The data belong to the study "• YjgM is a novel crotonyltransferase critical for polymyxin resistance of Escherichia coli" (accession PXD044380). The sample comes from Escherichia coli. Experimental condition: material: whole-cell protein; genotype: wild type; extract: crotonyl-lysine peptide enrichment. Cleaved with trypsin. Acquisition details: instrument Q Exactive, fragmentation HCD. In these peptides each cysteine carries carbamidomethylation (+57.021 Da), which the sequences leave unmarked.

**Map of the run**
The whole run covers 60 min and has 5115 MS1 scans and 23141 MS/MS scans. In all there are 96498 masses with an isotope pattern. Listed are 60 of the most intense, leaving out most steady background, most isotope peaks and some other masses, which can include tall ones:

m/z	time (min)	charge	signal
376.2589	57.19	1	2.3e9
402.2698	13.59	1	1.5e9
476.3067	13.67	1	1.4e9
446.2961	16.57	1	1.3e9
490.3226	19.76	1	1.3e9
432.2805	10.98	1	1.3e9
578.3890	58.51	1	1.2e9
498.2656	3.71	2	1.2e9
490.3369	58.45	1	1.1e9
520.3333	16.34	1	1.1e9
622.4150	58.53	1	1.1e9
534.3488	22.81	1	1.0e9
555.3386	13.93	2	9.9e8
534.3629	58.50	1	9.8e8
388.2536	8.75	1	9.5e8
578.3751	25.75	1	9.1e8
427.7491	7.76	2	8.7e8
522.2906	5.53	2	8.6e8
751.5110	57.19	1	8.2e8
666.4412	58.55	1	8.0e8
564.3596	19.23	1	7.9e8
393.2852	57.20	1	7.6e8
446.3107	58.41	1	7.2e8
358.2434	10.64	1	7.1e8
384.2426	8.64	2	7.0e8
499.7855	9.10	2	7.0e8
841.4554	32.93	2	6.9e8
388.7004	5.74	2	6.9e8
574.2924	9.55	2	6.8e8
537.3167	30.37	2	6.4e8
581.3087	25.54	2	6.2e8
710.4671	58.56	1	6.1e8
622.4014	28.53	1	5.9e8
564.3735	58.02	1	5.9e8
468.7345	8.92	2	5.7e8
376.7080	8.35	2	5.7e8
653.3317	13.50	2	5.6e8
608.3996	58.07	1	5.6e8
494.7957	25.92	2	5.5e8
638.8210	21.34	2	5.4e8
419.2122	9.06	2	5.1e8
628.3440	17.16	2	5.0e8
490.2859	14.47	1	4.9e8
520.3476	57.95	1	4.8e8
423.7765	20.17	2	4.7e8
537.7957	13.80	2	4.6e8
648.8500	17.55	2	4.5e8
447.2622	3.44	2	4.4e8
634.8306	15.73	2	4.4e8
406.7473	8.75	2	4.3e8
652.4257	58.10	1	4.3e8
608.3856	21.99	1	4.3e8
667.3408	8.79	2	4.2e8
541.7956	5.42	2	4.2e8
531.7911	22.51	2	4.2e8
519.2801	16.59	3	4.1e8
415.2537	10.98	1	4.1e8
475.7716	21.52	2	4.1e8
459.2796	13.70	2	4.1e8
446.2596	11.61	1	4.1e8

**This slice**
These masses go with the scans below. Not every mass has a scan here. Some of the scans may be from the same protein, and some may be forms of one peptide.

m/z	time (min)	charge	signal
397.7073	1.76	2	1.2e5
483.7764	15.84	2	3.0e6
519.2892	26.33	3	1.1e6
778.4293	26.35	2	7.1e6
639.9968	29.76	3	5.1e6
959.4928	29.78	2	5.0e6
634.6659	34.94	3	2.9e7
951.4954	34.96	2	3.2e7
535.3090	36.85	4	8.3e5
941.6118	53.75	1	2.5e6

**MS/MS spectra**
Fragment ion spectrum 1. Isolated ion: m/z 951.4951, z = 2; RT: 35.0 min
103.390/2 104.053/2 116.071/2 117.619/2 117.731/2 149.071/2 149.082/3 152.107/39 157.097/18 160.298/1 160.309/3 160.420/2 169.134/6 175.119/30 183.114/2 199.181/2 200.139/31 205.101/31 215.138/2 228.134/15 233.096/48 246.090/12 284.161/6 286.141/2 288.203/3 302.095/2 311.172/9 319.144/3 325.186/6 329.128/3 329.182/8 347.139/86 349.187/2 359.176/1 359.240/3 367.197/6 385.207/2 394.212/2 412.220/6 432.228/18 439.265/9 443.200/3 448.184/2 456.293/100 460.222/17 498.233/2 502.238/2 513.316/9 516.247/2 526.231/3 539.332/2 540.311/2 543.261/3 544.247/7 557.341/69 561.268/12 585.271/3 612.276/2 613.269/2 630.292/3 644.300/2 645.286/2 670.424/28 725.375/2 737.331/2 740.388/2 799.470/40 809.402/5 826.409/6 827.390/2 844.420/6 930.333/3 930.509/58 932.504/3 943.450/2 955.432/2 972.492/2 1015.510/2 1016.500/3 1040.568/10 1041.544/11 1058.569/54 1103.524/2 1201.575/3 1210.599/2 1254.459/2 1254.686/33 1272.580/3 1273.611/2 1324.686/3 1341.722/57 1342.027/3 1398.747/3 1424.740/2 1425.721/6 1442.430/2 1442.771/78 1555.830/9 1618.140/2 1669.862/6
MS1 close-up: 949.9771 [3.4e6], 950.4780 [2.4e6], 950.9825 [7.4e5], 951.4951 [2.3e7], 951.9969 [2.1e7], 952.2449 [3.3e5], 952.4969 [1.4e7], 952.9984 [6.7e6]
Peak labels:
| m/z | ion |
|---|---|
| 175.119 | y1 +R |
| 288.203 | y2 +I |
| 359.240 | y3 +A |
| 456.293 | y4 +P |
| 557.341 | y5 +T |
| 670.424 | y6 +I |
| 799.470 | y7 +E |
| 930.509 | y8 +M |
| 1058.569 | y9 +Q |
| 1254.686 | y10 +K[Crotonyl] |
| 1341.722 | y11 +S |
| 1442.771 | y12 +T |
| 233.096 | b2 +TM |
| 347.139 | b3 +N |
| 460.222 | b4 +I |
| 561.268 | b5 +T |
| 844.420 | b7 +SK[Crotonyl] |
| 972.492 | b8 +Q |
| 1103.524 | b9 +M |
| 439.265 | y4-NH3 |
| 539.332 | y5-H2O |
| 540.311 | y5-NH3 |
| 1041.544 | y9-NH3 |
| 1324.686 | y11-NH3 |
| 329.128 | b3-H2O |
| 443.200 | b4-NH3 |
| 543.261 | b5-H2O |
| 544.247 | b5-NH3 |
| 630.292 | b6-H2O |
| 826.409 | b7-H2O |
| 827.390 | b7-NH3 |
| 205.101 | a2 |
| 319.144 | a3 |
| 432.228 | a4 |
| 200.139 | internal-NI-CO |
| 215.138 | internal-IT |
| 228.134 | internal-NI |
| 246.090 | internal-MN |
| 284.161 | internal-SK[Crotonyl] |
| 311.172 | internal-NIT-H2O |
| 325.186 | internal-K[Crotonyl]Q |
| 329.182 | internal-NIT |
| 359.176 | internal-MNI |
| 367.197 | internal-TSK[Crotonyl]-H2O |
| 385.207 | internal-TSK[Crotonyl] |
| 394.212 | internal-SK[Crotonyl]Q-H2O |
| 412.220 | internal-SK[Crotonyl]Q |
| 585.271 | internal-K[Crotonyl]QME |
| 104.053 | immonium M |
Rank 1: TMNITSK[Crotonyl]QMEITPAIR [secure, 99%]

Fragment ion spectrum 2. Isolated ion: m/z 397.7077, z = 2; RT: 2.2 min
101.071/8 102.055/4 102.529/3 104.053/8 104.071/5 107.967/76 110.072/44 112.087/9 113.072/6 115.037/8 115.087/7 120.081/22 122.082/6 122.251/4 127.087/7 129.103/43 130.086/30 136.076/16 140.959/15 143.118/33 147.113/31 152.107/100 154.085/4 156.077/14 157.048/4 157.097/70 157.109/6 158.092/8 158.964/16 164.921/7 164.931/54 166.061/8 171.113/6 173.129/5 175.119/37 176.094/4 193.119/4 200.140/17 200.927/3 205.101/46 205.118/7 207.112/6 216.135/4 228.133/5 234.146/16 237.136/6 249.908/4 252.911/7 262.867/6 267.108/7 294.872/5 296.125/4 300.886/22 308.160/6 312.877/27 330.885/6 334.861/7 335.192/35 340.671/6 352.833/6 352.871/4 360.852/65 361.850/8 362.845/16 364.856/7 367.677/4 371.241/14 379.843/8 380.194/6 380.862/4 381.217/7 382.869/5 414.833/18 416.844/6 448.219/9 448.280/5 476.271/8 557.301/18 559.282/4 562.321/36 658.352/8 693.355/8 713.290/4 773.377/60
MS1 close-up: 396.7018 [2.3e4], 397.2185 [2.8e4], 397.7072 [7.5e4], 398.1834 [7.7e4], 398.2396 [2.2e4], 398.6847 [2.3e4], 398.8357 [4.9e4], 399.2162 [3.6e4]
Compared with scan 1, this peptide measures about 1107.57 Da lighter. Moved by the same mass: that scan's y10 to 147.113 (y1 here), y11 to 234.146 (y2 here), y12 to 335.192 (y3 here).
Peak labels:
| m/z | ion |
|---|---|
| 147.113 | y1 +K |
| 234.146 | y2 +S |
| 335.192 | y3 +T |
| 448.280 | y4 +I |
| 562.321 | y5 +N |
| 693.355 | y6 +M |
| 129.103 | y1-H2O |
| 130.086 | y1-NH3 |
| 216.135 | y2-H2O |
| 205.101 | a2 |
| 104.053 | immonium M |
Rank 1: TMNITSK [secure, 99%]

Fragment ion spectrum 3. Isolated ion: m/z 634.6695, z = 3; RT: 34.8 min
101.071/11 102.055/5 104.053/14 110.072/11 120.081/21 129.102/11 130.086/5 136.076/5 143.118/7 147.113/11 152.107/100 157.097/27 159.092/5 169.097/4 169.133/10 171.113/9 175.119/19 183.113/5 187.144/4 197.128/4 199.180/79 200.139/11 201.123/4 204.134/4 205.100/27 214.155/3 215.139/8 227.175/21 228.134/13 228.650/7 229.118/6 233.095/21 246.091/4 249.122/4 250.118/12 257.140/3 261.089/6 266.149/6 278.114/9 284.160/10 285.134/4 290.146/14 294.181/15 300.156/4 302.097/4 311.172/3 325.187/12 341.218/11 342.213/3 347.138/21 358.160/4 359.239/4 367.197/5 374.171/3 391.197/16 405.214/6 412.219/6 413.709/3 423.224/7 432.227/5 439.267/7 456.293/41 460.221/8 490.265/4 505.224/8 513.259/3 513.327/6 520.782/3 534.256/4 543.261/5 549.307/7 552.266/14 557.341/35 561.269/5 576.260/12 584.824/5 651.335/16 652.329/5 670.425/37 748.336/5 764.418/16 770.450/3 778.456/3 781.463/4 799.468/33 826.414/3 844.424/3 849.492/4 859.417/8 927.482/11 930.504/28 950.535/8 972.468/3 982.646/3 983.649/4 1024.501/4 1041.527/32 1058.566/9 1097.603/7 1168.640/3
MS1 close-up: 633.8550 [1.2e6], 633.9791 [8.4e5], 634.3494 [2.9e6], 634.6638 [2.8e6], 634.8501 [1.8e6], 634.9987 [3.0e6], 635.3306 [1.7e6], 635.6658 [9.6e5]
Same neutral mass as scan 1, in a different charge state and at about the same time. The peaks in common include scan 1's y1, y3, y4, y5, y6, y7, y8 and y9.
Peak labels:
| m/z | ion |
|---|---|
| 175.119 | y1 +R |
| 359.239 | y3 +AI |
| 456.293 | y4 +P |
| 228.650 | y4^2+ |
| 557.341 | y5 +T |
| 670.425 | y6 +I |
| 799.468 | y7 +E |
| 930.504 | y8 +M |
| 1058.566 | y9 +Q |
| 233.095 | b2 +TM |
| 347.138 | b3 +N |
| 460.221 | b4 +I |
| 561.269 | b5 +T |
| 844.424 | b7 +SK[Crotonyl] |
| 552.266 | b9^2+ +QM |
| 342.213 | y3-NH3 |
| 439.267 | y4-NH3 |
| 781.463 | y7-H2O |
| 520.782 | y9-H2O^2+ |
| 543.261 | b5-H2O |
| 826.414 | b7-H2O |
| 413.709 | b7-H2O^2+ |
| 205.100 | a2 |
| 432.227 | a4 |
| 374.171 | internal-MEI |
| 412.219 | internal-SK[Crotonyl]Q |
| 101.071 | immonium Q |
| 102.055 | immonium E |
| 104.053 | immonium M |
Rank 1: TMNITSK[Crotonyl]QMEITPAIR [probable, 90%]

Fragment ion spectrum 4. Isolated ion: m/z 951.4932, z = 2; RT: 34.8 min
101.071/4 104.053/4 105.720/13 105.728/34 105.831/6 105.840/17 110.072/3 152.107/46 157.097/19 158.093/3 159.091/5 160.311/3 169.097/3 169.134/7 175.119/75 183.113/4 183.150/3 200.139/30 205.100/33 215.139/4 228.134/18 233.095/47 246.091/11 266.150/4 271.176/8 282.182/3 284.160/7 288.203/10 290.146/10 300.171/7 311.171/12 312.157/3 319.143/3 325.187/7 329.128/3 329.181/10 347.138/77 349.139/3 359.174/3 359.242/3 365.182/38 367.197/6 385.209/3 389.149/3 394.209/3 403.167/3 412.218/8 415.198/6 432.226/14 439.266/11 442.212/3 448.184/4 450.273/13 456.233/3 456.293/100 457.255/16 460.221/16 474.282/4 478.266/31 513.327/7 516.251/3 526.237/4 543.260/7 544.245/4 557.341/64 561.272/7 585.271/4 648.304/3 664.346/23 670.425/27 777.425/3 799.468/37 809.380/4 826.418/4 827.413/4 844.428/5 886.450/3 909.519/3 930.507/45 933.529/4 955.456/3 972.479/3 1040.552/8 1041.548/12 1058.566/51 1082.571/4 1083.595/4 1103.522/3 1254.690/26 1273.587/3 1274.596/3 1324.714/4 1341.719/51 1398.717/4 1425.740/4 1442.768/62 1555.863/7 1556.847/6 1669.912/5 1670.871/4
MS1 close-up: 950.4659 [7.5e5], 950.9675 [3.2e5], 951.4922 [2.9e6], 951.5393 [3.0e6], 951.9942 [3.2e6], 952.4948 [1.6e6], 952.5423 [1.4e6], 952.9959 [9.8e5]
Same precursor as scan 1 and at about the same time. The peaks in common include that scan's y5, y6, y7, y8, y9, y10, y11 and y12.
Peak labels:
| m/z | ion |
|---|---|
| 175.119 | y1 +R |
| 288.203 | y2 +I |
| 359.242 | y3 +A |
| 456.293 | y4 +P |
| 557.341 | y5 +T |
| 670.425 | y6 +I |
| 799.468 | y7 +E |
| 930.507 | y8 +M |
| 1058.566 | y9 +Q |
| 1254.690 | y10 +K[Crotonyl] |
| 1341.719 | y11 +S |
| 1442.768 | y12 +T |
| 1555.863 | y13 +I |
| 233.095 | b2 +TM |
| 347.138 | b3 +N |
| 460.221 | b4 +I |
| 561.272 | b5 +T |
| 648.304 | b6 +S |
| 844.428 | b7 +K[Crotonyl] |
| 972.479 | b8 +Q |
| 1103.522 | b9 +M |
| 158.093 | y1-NH3 |
| 271.176 | y2-NH3 |
| 439.266 | y4-NH3 |
| 1040.552 | y9-H2O |
| 1041.548 | y9-NH3 |
| 1425.740 | y12-NH3 |
| 329.128 | b3-H2O |
| 442.212 | b4-H2O |
| 543.260 | b5-H2O |
| 544.245 | b5-NH3 |
| 826.418 | b7-H2O |
| 955.456 | b8-NH3 |
| 205.100 | a2 |
| 319.143 | a3 |
| 432.226 | a4 |
| 169.097 | internal-PA |
| 200.139 | internal-NI-CO |
| 215.139 | internal-IT |
| 228.134 | internal-NI |
| 246.091 | internal-MN |
| 266.150 | internal-SK[Crotonyl]-H2O |
| 282.182 | internal-PAI |
| 284.160 | internal-SK[Crotonyl] |
| 311.171 | internal-NIT-H2O |
| 325.187 | internal-K[Crotonyl]Q |
| 329.181 | internal-NIT |
| 359.174 | internal-MNI |
| 367.197 | internal-TSK[Crotonyl]-H2O |
| 385.209 | internal-TSK[Crotonyl] |
| 389.149 | internal-QME |
| 394.209 | internal-SK[Crotonyl]Q-H2O |
| 412.218 | internal-SK[Crotonyl]Q |
| 585.271 | internal-K[Crotonyl]QME |
| 101.071 | immonium Q |
| 104.053 | immonium M |
Rank 1: TMNITSK[Crotonyl]QMEITPAIR [secure, 99%]

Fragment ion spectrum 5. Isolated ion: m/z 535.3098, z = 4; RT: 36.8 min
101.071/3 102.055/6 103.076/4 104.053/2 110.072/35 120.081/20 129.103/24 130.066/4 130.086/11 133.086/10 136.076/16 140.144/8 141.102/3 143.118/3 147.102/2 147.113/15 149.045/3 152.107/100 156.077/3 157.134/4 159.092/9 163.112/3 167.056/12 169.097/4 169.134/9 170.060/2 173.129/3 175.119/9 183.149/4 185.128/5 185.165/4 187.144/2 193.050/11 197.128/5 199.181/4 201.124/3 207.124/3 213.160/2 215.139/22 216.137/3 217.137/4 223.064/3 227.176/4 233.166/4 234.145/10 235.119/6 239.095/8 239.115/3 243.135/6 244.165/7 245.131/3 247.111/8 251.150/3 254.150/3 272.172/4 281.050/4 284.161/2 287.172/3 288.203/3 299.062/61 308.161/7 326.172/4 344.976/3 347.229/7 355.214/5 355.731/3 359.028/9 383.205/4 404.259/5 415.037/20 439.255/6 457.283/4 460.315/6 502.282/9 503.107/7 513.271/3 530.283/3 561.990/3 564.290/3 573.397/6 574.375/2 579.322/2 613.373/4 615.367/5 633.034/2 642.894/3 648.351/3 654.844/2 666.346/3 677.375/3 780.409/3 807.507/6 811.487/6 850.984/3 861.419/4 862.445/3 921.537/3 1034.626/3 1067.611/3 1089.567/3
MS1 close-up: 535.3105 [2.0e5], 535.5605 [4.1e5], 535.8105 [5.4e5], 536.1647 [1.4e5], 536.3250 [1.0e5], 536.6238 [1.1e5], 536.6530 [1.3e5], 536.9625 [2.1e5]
Peak labels:
| m/z | ion |
|---|---|
| 147.113 | y1 +K |
| 234.145 | y2 +S |
| 347.229 | y3 +L |
| 460.315 | y4 +I |
| 573.397 | y5 +I |
| 355.731 | y6^2+ +H |
| 807.507 | y7 +P |
| 404.259 | y7^2+ |
| 1034.626 | y9 +IN |
| 642.894 | y11^2+ +HL |
| 243.135 | b2 +LE |
| 439.255 | b3 +K[Crotonyl] |
| 129.103 | y1-H2O |
| 130.086 | y1-NH3 |
| 216.137 | y2-H2O |
| 215.139 | a2 |
| 574.375 | internal-PHIIL |
| 101.071 | immonium Q |
| 102.055 | immonium E |
| 110.072 | immonium H |
| 159.092 | immonium W |
Rank 1: LEK[Crotonyl]WQTHLINPHIILSK [secure, 99%]

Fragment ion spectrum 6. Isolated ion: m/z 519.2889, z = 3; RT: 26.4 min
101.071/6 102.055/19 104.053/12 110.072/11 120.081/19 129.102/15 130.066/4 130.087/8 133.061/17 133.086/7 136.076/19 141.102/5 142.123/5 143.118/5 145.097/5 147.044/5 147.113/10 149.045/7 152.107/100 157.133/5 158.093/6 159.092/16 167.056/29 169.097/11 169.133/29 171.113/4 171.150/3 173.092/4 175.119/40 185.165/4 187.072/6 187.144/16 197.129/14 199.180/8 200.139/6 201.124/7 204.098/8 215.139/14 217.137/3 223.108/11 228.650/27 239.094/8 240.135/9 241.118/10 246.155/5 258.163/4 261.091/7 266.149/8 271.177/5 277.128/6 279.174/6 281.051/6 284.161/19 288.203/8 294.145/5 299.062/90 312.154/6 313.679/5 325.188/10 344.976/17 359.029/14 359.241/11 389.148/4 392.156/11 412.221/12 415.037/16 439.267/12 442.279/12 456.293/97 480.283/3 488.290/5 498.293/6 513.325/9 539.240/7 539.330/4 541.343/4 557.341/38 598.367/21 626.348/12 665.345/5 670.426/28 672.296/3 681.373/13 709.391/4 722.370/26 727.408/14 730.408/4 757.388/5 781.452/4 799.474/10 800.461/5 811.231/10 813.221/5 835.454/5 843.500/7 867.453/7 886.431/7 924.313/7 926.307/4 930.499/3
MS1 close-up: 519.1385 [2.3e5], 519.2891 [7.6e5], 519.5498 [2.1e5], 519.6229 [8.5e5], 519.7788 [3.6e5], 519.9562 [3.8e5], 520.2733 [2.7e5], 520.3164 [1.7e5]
Relative to scan 4, the neutral mass is about 346.13 Da lighter. Recurring here: that scan's y1, y2, y3, y4, y5, y6 and y7. Moved by the same mass: scan 4's b5 to 215.139 (b2 here), b7 to 498.293 (b4 here), b8 to 626.348 (b5 here), b9 to 757.388 (b6 here).
Peak labels:
| m/z | ion |
|---|---|
| 175.119 | y1 +R |
| 288.203 | y2 +I |
| 359.241 | y3 +A |
| 456.293 | y4 +P |
| 228.650 | y4^2+ |
| 557.341 | y5 +T |
| 279.174 | y5^2+ |
| 670.426 | y6 +I |
| 799.474 | y7 +E |
| 215.139 | b2 +IT |
| 498.293 | b4 +SK[Crotonyl] |
| 626.348 | b5 +Q |
| 313.679 | b5^2+ |
| 757.388 | b6 +M |
| 886.431 | b7 +E |
| 158.093 | y1-NH3 |
| 271.177 | y2-NH3 |
| 439.267 | y4-NH3 |
| 539.330 | y5-H2O |
| 781.452 | y7-H2O |
| 197.129 | b2-H2O |
| 284.161 | b3-H2O |
| 480.283 | b4-H2O |
| 187.144 | a2 |
| 389.148 | internal-QME |
| 412.221 | internal-SK[Crotonyl]Q |
| 101.071 | immonium Q |
| 102.055 | immonium E |
| 104.053 | immonium M |
Rank 1: ITSK[Crotonyl]QMEITPAIR [probable, 90%]

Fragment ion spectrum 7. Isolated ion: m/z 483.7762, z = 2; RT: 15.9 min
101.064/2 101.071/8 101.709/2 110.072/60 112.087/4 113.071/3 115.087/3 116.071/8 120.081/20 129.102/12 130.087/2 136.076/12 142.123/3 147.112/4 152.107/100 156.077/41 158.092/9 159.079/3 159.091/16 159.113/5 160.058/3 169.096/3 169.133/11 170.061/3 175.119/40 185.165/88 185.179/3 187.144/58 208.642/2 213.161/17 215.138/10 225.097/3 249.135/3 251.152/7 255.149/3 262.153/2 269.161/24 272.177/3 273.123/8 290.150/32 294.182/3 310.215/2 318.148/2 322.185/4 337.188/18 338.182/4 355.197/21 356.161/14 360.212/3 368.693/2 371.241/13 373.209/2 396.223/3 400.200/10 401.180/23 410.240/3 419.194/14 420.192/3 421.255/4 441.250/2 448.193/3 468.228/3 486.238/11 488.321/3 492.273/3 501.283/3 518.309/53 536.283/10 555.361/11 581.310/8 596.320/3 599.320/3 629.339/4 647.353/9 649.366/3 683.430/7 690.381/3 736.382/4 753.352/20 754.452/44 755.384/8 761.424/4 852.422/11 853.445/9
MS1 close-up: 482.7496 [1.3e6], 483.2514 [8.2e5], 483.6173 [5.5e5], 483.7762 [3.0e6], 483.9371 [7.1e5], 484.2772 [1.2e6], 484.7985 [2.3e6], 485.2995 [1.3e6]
Peak labels: nothing assigned
Rank 1: unknown

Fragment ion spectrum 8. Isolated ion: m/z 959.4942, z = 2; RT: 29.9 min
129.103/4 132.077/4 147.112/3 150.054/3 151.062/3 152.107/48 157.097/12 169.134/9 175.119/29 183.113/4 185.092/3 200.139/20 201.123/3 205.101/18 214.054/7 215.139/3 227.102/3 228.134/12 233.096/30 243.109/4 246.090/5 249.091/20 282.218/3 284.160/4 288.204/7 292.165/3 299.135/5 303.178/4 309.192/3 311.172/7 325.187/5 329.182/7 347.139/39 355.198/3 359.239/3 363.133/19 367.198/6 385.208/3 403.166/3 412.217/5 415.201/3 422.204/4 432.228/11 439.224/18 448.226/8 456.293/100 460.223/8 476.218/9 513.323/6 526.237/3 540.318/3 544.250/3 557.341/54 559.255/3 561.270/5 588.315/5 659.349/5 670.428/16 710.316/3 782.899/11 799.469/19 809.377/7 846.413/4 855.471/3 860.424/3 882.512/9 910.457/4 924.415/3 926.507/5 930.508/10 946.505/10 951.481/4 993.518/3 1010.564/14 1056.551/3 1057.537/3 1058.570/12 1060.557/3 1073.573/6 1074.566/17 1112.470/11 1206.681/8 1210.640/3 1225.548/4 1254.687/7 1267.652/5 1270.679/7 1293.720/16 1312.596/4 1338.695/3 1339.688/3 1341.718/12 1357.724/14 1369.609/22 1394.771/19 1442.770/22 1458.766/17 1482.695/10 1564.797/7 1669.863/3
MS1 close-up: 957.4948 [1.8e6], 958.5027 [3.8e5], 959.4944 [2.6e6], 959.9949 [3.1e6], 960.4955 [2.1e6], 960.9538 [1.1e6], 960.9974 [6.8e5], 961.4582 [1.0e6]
Compared with scan 3, this peptide measures about 15.99 Da heavier. Recurring here: scan 3's b4, b5, y1, y3, y4, y5, y6 and y7. Moved by the same mass: scan 3's y8 to 946.505, y9 to 1074.566.
Peak labels:
| m/z | ion |
|---|---|
| 175.119 | y1 +R |
| 288.204 | y2 +I |
| 359.239 | y3 +A |
| 456.293 | y4 +P |
| 557.341 | y5 +T |
| 670.428 | y6 +I |
| 799.469 | y7 +E |
| 946.505 | y8 +M[Oxidation] |
| 1074.566 | y9 +Q |
| 1270.679 | y10 +K[Crotonyl] |
| 1357.724 | y11 +S |
| 1458.766 | y12 +T |
| 233.096 | b2 +TM |
| 347.139 | b3 +N |
| 460.223 | b4 +I |
| 561.270 | b5 +T |
| 540.318 | y5-NH3 |
| 882.512 | y8-CH4SO |
| 1010.564 | y9-CH4SO |
| 1056.551 | y9-H2O |
| 1057.537 | y9-NH3 |
| 1206.681 | y10-CH4SO |
| 1293.720 | y11-CH4SO |
| 1394.771 | y12-CH4SO |
| 205.101 | a2 |
| 432.228 | a4 |
| 200.139 | internal-NI-CO |
| 215.139 | internal-IT |
| 228.134 | internal-NI |
| 246.090 | internal-MN |
| 284.160 | internal-SK[Crotonyl] |
| 311.172 | internal-NIT-H2O |
| 325.187 | internal-K[Crotonyl]Q |
| 329.182 | internal-NIT |
| 367.198 | internal-TSK[Crotonyl]-H2O |
| 385.208 | internal-TSK[Crotonyl] |
| 412.217 | internal-SK[Crotonyl]Q |
| 559.255 | internal-SK[Crotonyl]QM[Oxidation] |
Rank 1: TMNITSK[Crotonyl]QM[Oxidation]EITPAIR [secure, 99%]

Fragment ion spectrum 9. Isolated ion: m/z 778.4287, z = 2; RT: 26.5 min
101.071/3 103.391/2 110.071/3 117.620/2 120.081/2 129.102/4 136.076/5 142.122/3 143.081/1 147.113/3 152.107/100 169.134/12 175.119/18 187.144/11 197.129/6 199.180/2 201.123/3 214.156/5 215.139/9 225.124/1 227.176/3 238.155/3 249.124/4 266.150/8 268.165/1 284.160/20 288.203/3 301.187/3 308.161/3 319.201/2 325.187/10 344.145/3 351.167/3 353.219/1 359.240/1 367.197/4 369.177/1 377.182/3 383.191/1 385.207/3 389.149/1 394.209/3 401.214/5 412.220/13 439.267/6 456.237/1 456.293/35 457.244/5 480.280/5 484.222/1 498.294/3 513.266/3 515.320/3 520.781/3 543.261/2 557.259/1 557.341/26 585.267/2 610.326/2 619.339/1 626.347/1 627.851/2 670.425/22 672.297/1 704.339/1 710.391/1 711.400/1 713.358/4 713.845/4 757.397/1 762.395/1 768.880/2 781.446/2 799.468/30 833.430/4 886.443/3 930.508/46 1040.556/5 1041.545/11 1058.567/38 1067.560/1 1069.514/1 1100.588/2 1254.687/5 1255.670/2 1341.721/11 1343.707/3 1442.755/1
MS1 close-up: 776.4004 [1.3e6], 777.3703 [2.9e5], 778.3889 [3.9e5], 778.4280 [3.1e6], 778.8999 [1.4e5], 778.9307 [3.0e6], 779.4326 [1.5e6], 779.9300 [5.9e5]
Same neutral mass as scan 6, at another charge and at about the same time. Recurring here: scan 6's b7, y1, y2, y3, y4, y5, y6 and y7.
Peak labels:
| m/z | ion |
|---|---|
| 175.119 | y1 +R |
| 288.203 | y2 +I |
| 359.240 | y3 +A |
| 456.293 | y4 +P |
| 557.341 | y5 +T |
| 670.425 | y6 +I |
| 799.468 | y7 +E |
| 930.508 | y8 +M |
| 1058.567 | y9 +Q |
| 1254.687 | y10 +K[Crotonyl] |
| 627.851 | y10^2+ |
| 1341.721 | y11 +S |
| 1442.755 | y12 +T |
| 215.139 | b2 +IT |
| 498.294 | b4 +SK[Crotonyl] |
| 626.347 | b5 +Q |
| 757.397 | b6 +M |
| 886.443 | b7 +E |
| 439.267 | y4-NH3 |
| 457.244 | y8-NH3^2+ |
| 1040.556 | y9-H2O |
| 1041.545 | y9-NH3 |
| 520.781 | y9-H2O^2+ |
| 619.339 | y10-NH3^2+ |
| 197.129 | b2-H2O |
| 284.160 | b3-H2O |
| 480.280 | b4-H2O |
| 187.144 | a2 |
| 325.187 | internal-K[Crotonyl]Q |
| 367.197 | internal-TSK[Crotonyl]-H2O |
| 385.207 | internal-TSK[Crotonyl] |
| 389.149 | internal-QME |
| 394.209 | internal-SK[Crotonyl]Q-H2O |
| 412.220 | internal-SK[Crotonyl]Q |
| 513.266 | internal-TSK[Crotonyl]Q |
| 543.261 | internal-SK[Crotonyl]QM |
| 585.267 | internal-K[Crotonyl]QME |
| 101.071 | immonium Q |
Rank 1: ITSK[Crotonyl]QMEITPAIR [probable, 90%]

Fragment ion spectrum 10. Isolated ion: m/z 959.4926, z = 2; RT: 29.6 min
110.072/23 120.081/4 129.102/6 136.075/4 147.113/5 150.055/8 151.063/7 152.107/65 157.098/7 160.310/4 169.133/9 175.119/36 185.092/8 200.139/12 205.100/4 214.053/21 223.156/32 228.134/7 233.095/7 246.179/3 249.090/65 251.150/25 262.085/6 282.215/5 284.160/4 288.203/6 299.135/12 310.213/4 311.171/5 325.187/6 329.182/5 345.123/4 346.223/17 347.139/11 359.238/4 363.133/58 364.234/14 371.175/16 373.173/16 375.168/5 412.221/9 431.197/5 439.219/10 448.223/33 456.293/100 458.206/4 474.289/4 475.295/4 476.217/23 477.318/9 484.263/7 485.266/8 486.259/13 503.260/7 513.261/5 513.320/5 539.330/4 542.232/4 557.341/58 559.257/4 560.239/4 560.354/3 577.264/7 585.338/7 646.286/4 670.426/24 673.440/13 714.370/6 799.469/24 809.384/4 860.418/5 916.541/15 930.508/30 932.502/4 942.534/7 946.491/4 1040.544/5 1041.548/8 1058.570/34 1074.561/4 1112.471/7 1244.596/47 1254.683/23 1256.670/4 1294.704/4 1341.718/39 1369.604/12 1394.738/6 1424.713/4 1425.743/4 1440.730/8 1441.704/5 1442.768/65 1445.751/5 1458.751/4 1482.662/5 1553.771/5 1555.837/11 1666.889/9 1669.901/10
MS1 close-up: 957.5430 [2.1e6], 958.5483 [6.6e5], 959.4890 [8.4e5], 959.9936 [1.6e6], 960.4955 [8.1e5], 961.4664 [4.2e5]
The same precursor as scan 8 and at about the same time. A modification may sit on another residue here, which would move the fragments between the two sites. Recurring here: scan 8's y1, y2, y3, y4, y5, y6 and y7.
Peak labels:
| m/z | ion |
|---|---|
| 175.119 | y1 +R |
| 288.203 | y2 +I |
| 359.238 | y3 +A |
| 456.293 | y4 +P |
| 557.341 | y5 +T |
| 670.426 | y6 +I |
| 799.469 | y7 +E |
| 930.508 | y8 +M |
| 1058.570 | y9 +Q |
| 1254.683 | y10 +K[Crotonyl] |
| 1341.718 | y11 +S |
| 1442.768 | y12 +T |
| 1669.901 | y14 +NI |
| 249.090 | b2 +TM[Oxidation] |
| 363.133 | b3 +N |
| 476.217 | b4 +I |
| 577.264 | b5 +T |
| 860.418 | b7 +SK[Crotonyl] |
| 539.330 | y5-H2O |
| 1041.548 | y9-NH3 |
| 1425.743 | y12-NH3 |
| 185.092 | b2-CH4SO |
| 299.135 | b3-CH4SO |
| 345.123 | b3-H2O |
| 412.221 | b4-CH4SO |
| 458.206 | b4-H2O |
| 559.257 | b5-H2O |
| 560.239 | b5-NH3 |
| 646.286 | b6-H2O |
| 448.223 | a4 |
| 200.139 | internal-NI-CO |
| 228.134 | internal-NI |
| 262.085 | internal-M[Oxidation]N |
| 284.160 | internal-SK[Crotonyl] |
| 311.171 | internal-NIT-H2O |
| 325.187 | internal-K[Crotonyl]Q |
| 329.182 | internal-NIT |
| 375.168 | internal-M[Oxidation]NI |
Rank 1: TM[Oxidation]NITSK[Crotonyl]QMEITPAIR [secure, 99%]

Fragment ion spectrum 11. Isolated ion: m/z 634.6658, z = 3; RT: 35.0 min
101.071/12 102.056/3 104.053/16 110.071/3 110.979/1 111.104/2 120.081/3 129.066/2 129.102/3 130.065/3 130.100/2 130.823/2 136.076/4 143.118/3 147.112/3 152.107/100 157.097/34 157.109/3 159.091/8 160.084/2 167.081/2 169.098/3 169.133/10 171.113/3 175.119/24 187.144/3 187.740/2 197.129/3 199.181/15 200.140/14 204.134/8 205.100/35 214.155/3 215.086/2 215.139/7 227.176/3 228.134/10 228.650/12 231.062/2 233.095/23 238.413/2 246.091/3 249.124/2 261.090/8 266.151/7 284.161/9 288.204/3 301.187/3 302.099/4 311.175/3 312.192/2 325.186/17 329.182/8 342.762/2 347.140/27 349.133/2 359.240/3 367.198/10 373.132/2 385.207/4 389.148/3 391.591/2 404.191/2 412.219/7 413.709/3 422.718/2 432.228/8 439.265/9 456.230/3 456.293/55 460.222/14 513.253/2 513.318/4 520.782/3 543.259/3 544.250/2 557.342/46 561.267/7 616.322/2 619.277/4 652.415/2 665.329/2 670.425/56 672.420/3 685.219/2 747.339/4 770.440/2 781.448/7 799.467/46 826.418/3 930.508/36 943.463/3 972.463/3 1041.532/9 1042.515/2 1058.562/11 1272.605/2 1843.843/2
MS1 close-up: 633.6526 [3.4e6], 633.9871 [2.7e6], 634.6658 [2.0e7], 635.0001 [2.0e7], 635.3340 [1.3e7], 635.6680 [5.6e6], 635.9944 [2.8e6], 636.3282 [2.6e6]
Same neutral mass as scan 1, at another charge and at about the same time. Recurring here: scan 1's y2, y3, y4, y5, y6, y7, y8 and y9.
Peak labels:
| m/z | ion |
|---|---|
| 175.119 | y1 +R |
| 288.204 | y2 +I |
| 359.240 | y3 +A |
| 456.293 | y4 +P |
| 228.650 | y4^2+ |
| 557.342 | y5 +T |
| 670.425 | y6 +I |
| 799.467 | y7 +E |
| 930.508 | y8 +M |
| 1058.562 | y9 +Q |
| 233.095 | b2 +TM |
| 347.140 | b3 +N |
| 460.222 | b4 +I |
| 561.267 | b5 +T |
| 422.718 | b7^2+ +SK[Crotonyl] |
| 157.109 | y1-H2O |
| 439.265 | y4-NH3 |
| 652.415 | y6-H2O |
| 1041.532 | y9-NH3 |
| 520.782 | y9-H2O^2+ |
| 215.086 | b2-H2O |
| 543.259 | b5-H2O |
| 826.418 | b7-H2O |
| 413.709 | b7-H2O^2+ |
| 205.100 | a2 |
| 432.228 | a4 |
| 169.098 | internal-PA |
| 187.144 | internal-IT-CO |
| 197.129 | internal-IT-H2O |
| 200.140 | internal-NI-CO |
| 215.139 | internal-IT |
| 228.134 | internal-NI |
| 246.091 | internal-MN |
| 261.090 | internal-ME |
| 266.151 | internal-SK[Crotonyl]-H2O |
| 284.161 | internal-SK[Crotonyl] |
| 312.192 | internal-ITP |
| 325.186 | internal-K[Crotonyl]Q |
| 329.182 | internal-NIT |
| 367.198 | internal-TSK[Crotonyl]-H2O |
| 385.207 | internal-TSK[Crotonyl] |
| 389.148 | internal-QME |
| 412.219 | internal-SK[Crotonyl]Q |
| 456.230 | internal-K[Crotonyl]QM |
| 101.071 | immonium Q |
| 102.056 | immonium E |
| 104.053 | immonium M |
Rank 1: TMNITSK[Crotonyl]QMEITPAIR [secure, 99%]

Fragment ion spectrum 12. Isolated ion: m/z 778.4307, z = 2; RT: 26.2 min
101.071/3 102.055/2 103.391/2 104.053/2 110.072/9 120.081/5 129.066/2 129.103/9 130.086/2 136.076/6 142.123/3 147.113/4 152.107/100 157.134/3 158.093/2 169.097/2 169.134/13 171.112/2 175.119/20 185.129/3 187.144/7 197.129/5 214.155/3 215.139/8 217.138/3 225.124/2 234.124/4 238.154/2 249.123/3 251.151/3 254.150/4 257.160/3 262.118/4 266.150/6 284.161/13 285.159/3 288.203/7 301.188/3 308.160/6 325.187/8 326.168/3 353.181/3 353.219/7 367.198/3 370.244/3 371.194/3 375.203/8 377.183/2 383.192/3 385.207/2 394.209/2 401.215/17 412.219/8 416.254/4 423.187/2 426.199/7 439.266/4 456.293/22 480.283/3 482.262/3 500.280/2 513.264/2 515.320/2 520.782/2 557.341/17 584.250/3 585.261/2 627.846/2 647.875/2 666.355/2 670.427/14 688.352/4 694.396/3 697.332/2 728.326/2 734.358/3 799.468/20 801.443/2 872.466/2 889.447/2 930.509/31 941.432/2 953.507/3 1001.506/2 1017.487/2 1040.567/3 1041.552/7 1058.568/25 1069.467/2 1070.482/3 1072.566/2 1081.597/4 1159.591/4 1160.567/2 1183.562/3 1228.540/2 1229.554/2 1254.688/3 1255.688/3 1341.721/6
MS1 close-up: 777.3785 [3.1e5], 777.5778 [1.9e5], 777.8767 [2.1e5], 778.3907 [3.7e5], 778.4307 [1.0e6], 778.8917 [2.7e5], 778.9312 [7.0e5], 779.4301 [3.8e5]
Same neutral mass as scan 6, at another charge and at about the same time. The peaks in common include scan 6's b2, y1, y2, y4, y5, y6 and y7.
Peak labels:
| m/z | ion |
|---|---|
| 175.119 | y1 +R |
| 288.203 | y2 +I |
| 456.293 | y4 +PA |
| 557.341 | y5 +T |
| 670.427 | y6 +I |
| 799.468 | y7 +E |
| 930.509 | y8 +M |
| 1058.568 | y9 +Q |
| 1254.688 | y10 +K[Crotonyl] |
| 627.846 | y10^2+ |
| 1341.721 | y11 +S |
| 215.139 | b2 +IT |
| 158.093 | y1-NH3 |
| 439.266 | y4-NH3 |
| 520.782 | y9-H2O^2+ |
| 197.129 | b2-H2O |
| 284.161 | b3-H2O |
| 480.283 | b4-H2O |
| 187.144 | a2 |
| 367.198 | internal-TSK[Crotonyl]-H2O |
| 385.207 | internal-TSK[Crotonyl] |
| 394.209 | internal-SK[Crotonyl]Q-H2O |
| 412.219 | internal-SK[Crotonyl]Q |
| 513.264 | internal-TSK[Crotonyl]Q |
| 101.071 | immonium Q |
| 102.055 | immonium E |
| 104.053 | immonium M |
| 1255.688 | y10 isotope |
Rank 1: ITSK[Crotonyl]QMEITPAIR [probable, 90%]

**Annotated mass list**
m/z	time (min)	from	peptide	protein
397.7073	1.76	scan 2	TMNITSK	yfiA
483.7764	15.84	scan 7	unlabelled	-
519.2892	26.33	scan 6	ITSK[Crotonyl]QMEITPAIR	yfiA
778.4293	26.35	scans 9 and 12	ITSK[Crotonyl]QMEITPAIR	yfiA
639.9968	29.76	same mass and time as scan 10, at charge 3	TM[Oxidation]NITSK[Crotonyl]QMEITPAIR	yfiA
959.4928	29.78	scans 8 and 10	TM[Oxidation]NITSK[Crotonyl]QMEITPAIR	yfiA
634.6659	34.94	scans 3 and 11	TMNITSK[Crotonyl]QMEITPAIR	yfiA
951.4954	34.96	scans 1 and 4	TMNITSK[Crotonyl]QMEITPAIR	yfiA
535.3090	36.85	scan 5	LEK[Crotonyl]WQTHLINPHIILSK	yfiA
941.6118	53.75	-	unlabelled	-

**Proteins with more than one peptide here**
- Scans 1, 2, 3, 4, 5, 6, 8, 9, 10, 11 and 12: 4 peptides of Ribosome-associated factor Y (yfiA, P0AD51). These scans cover residues 2-17 and 27-43 of its 113 residues.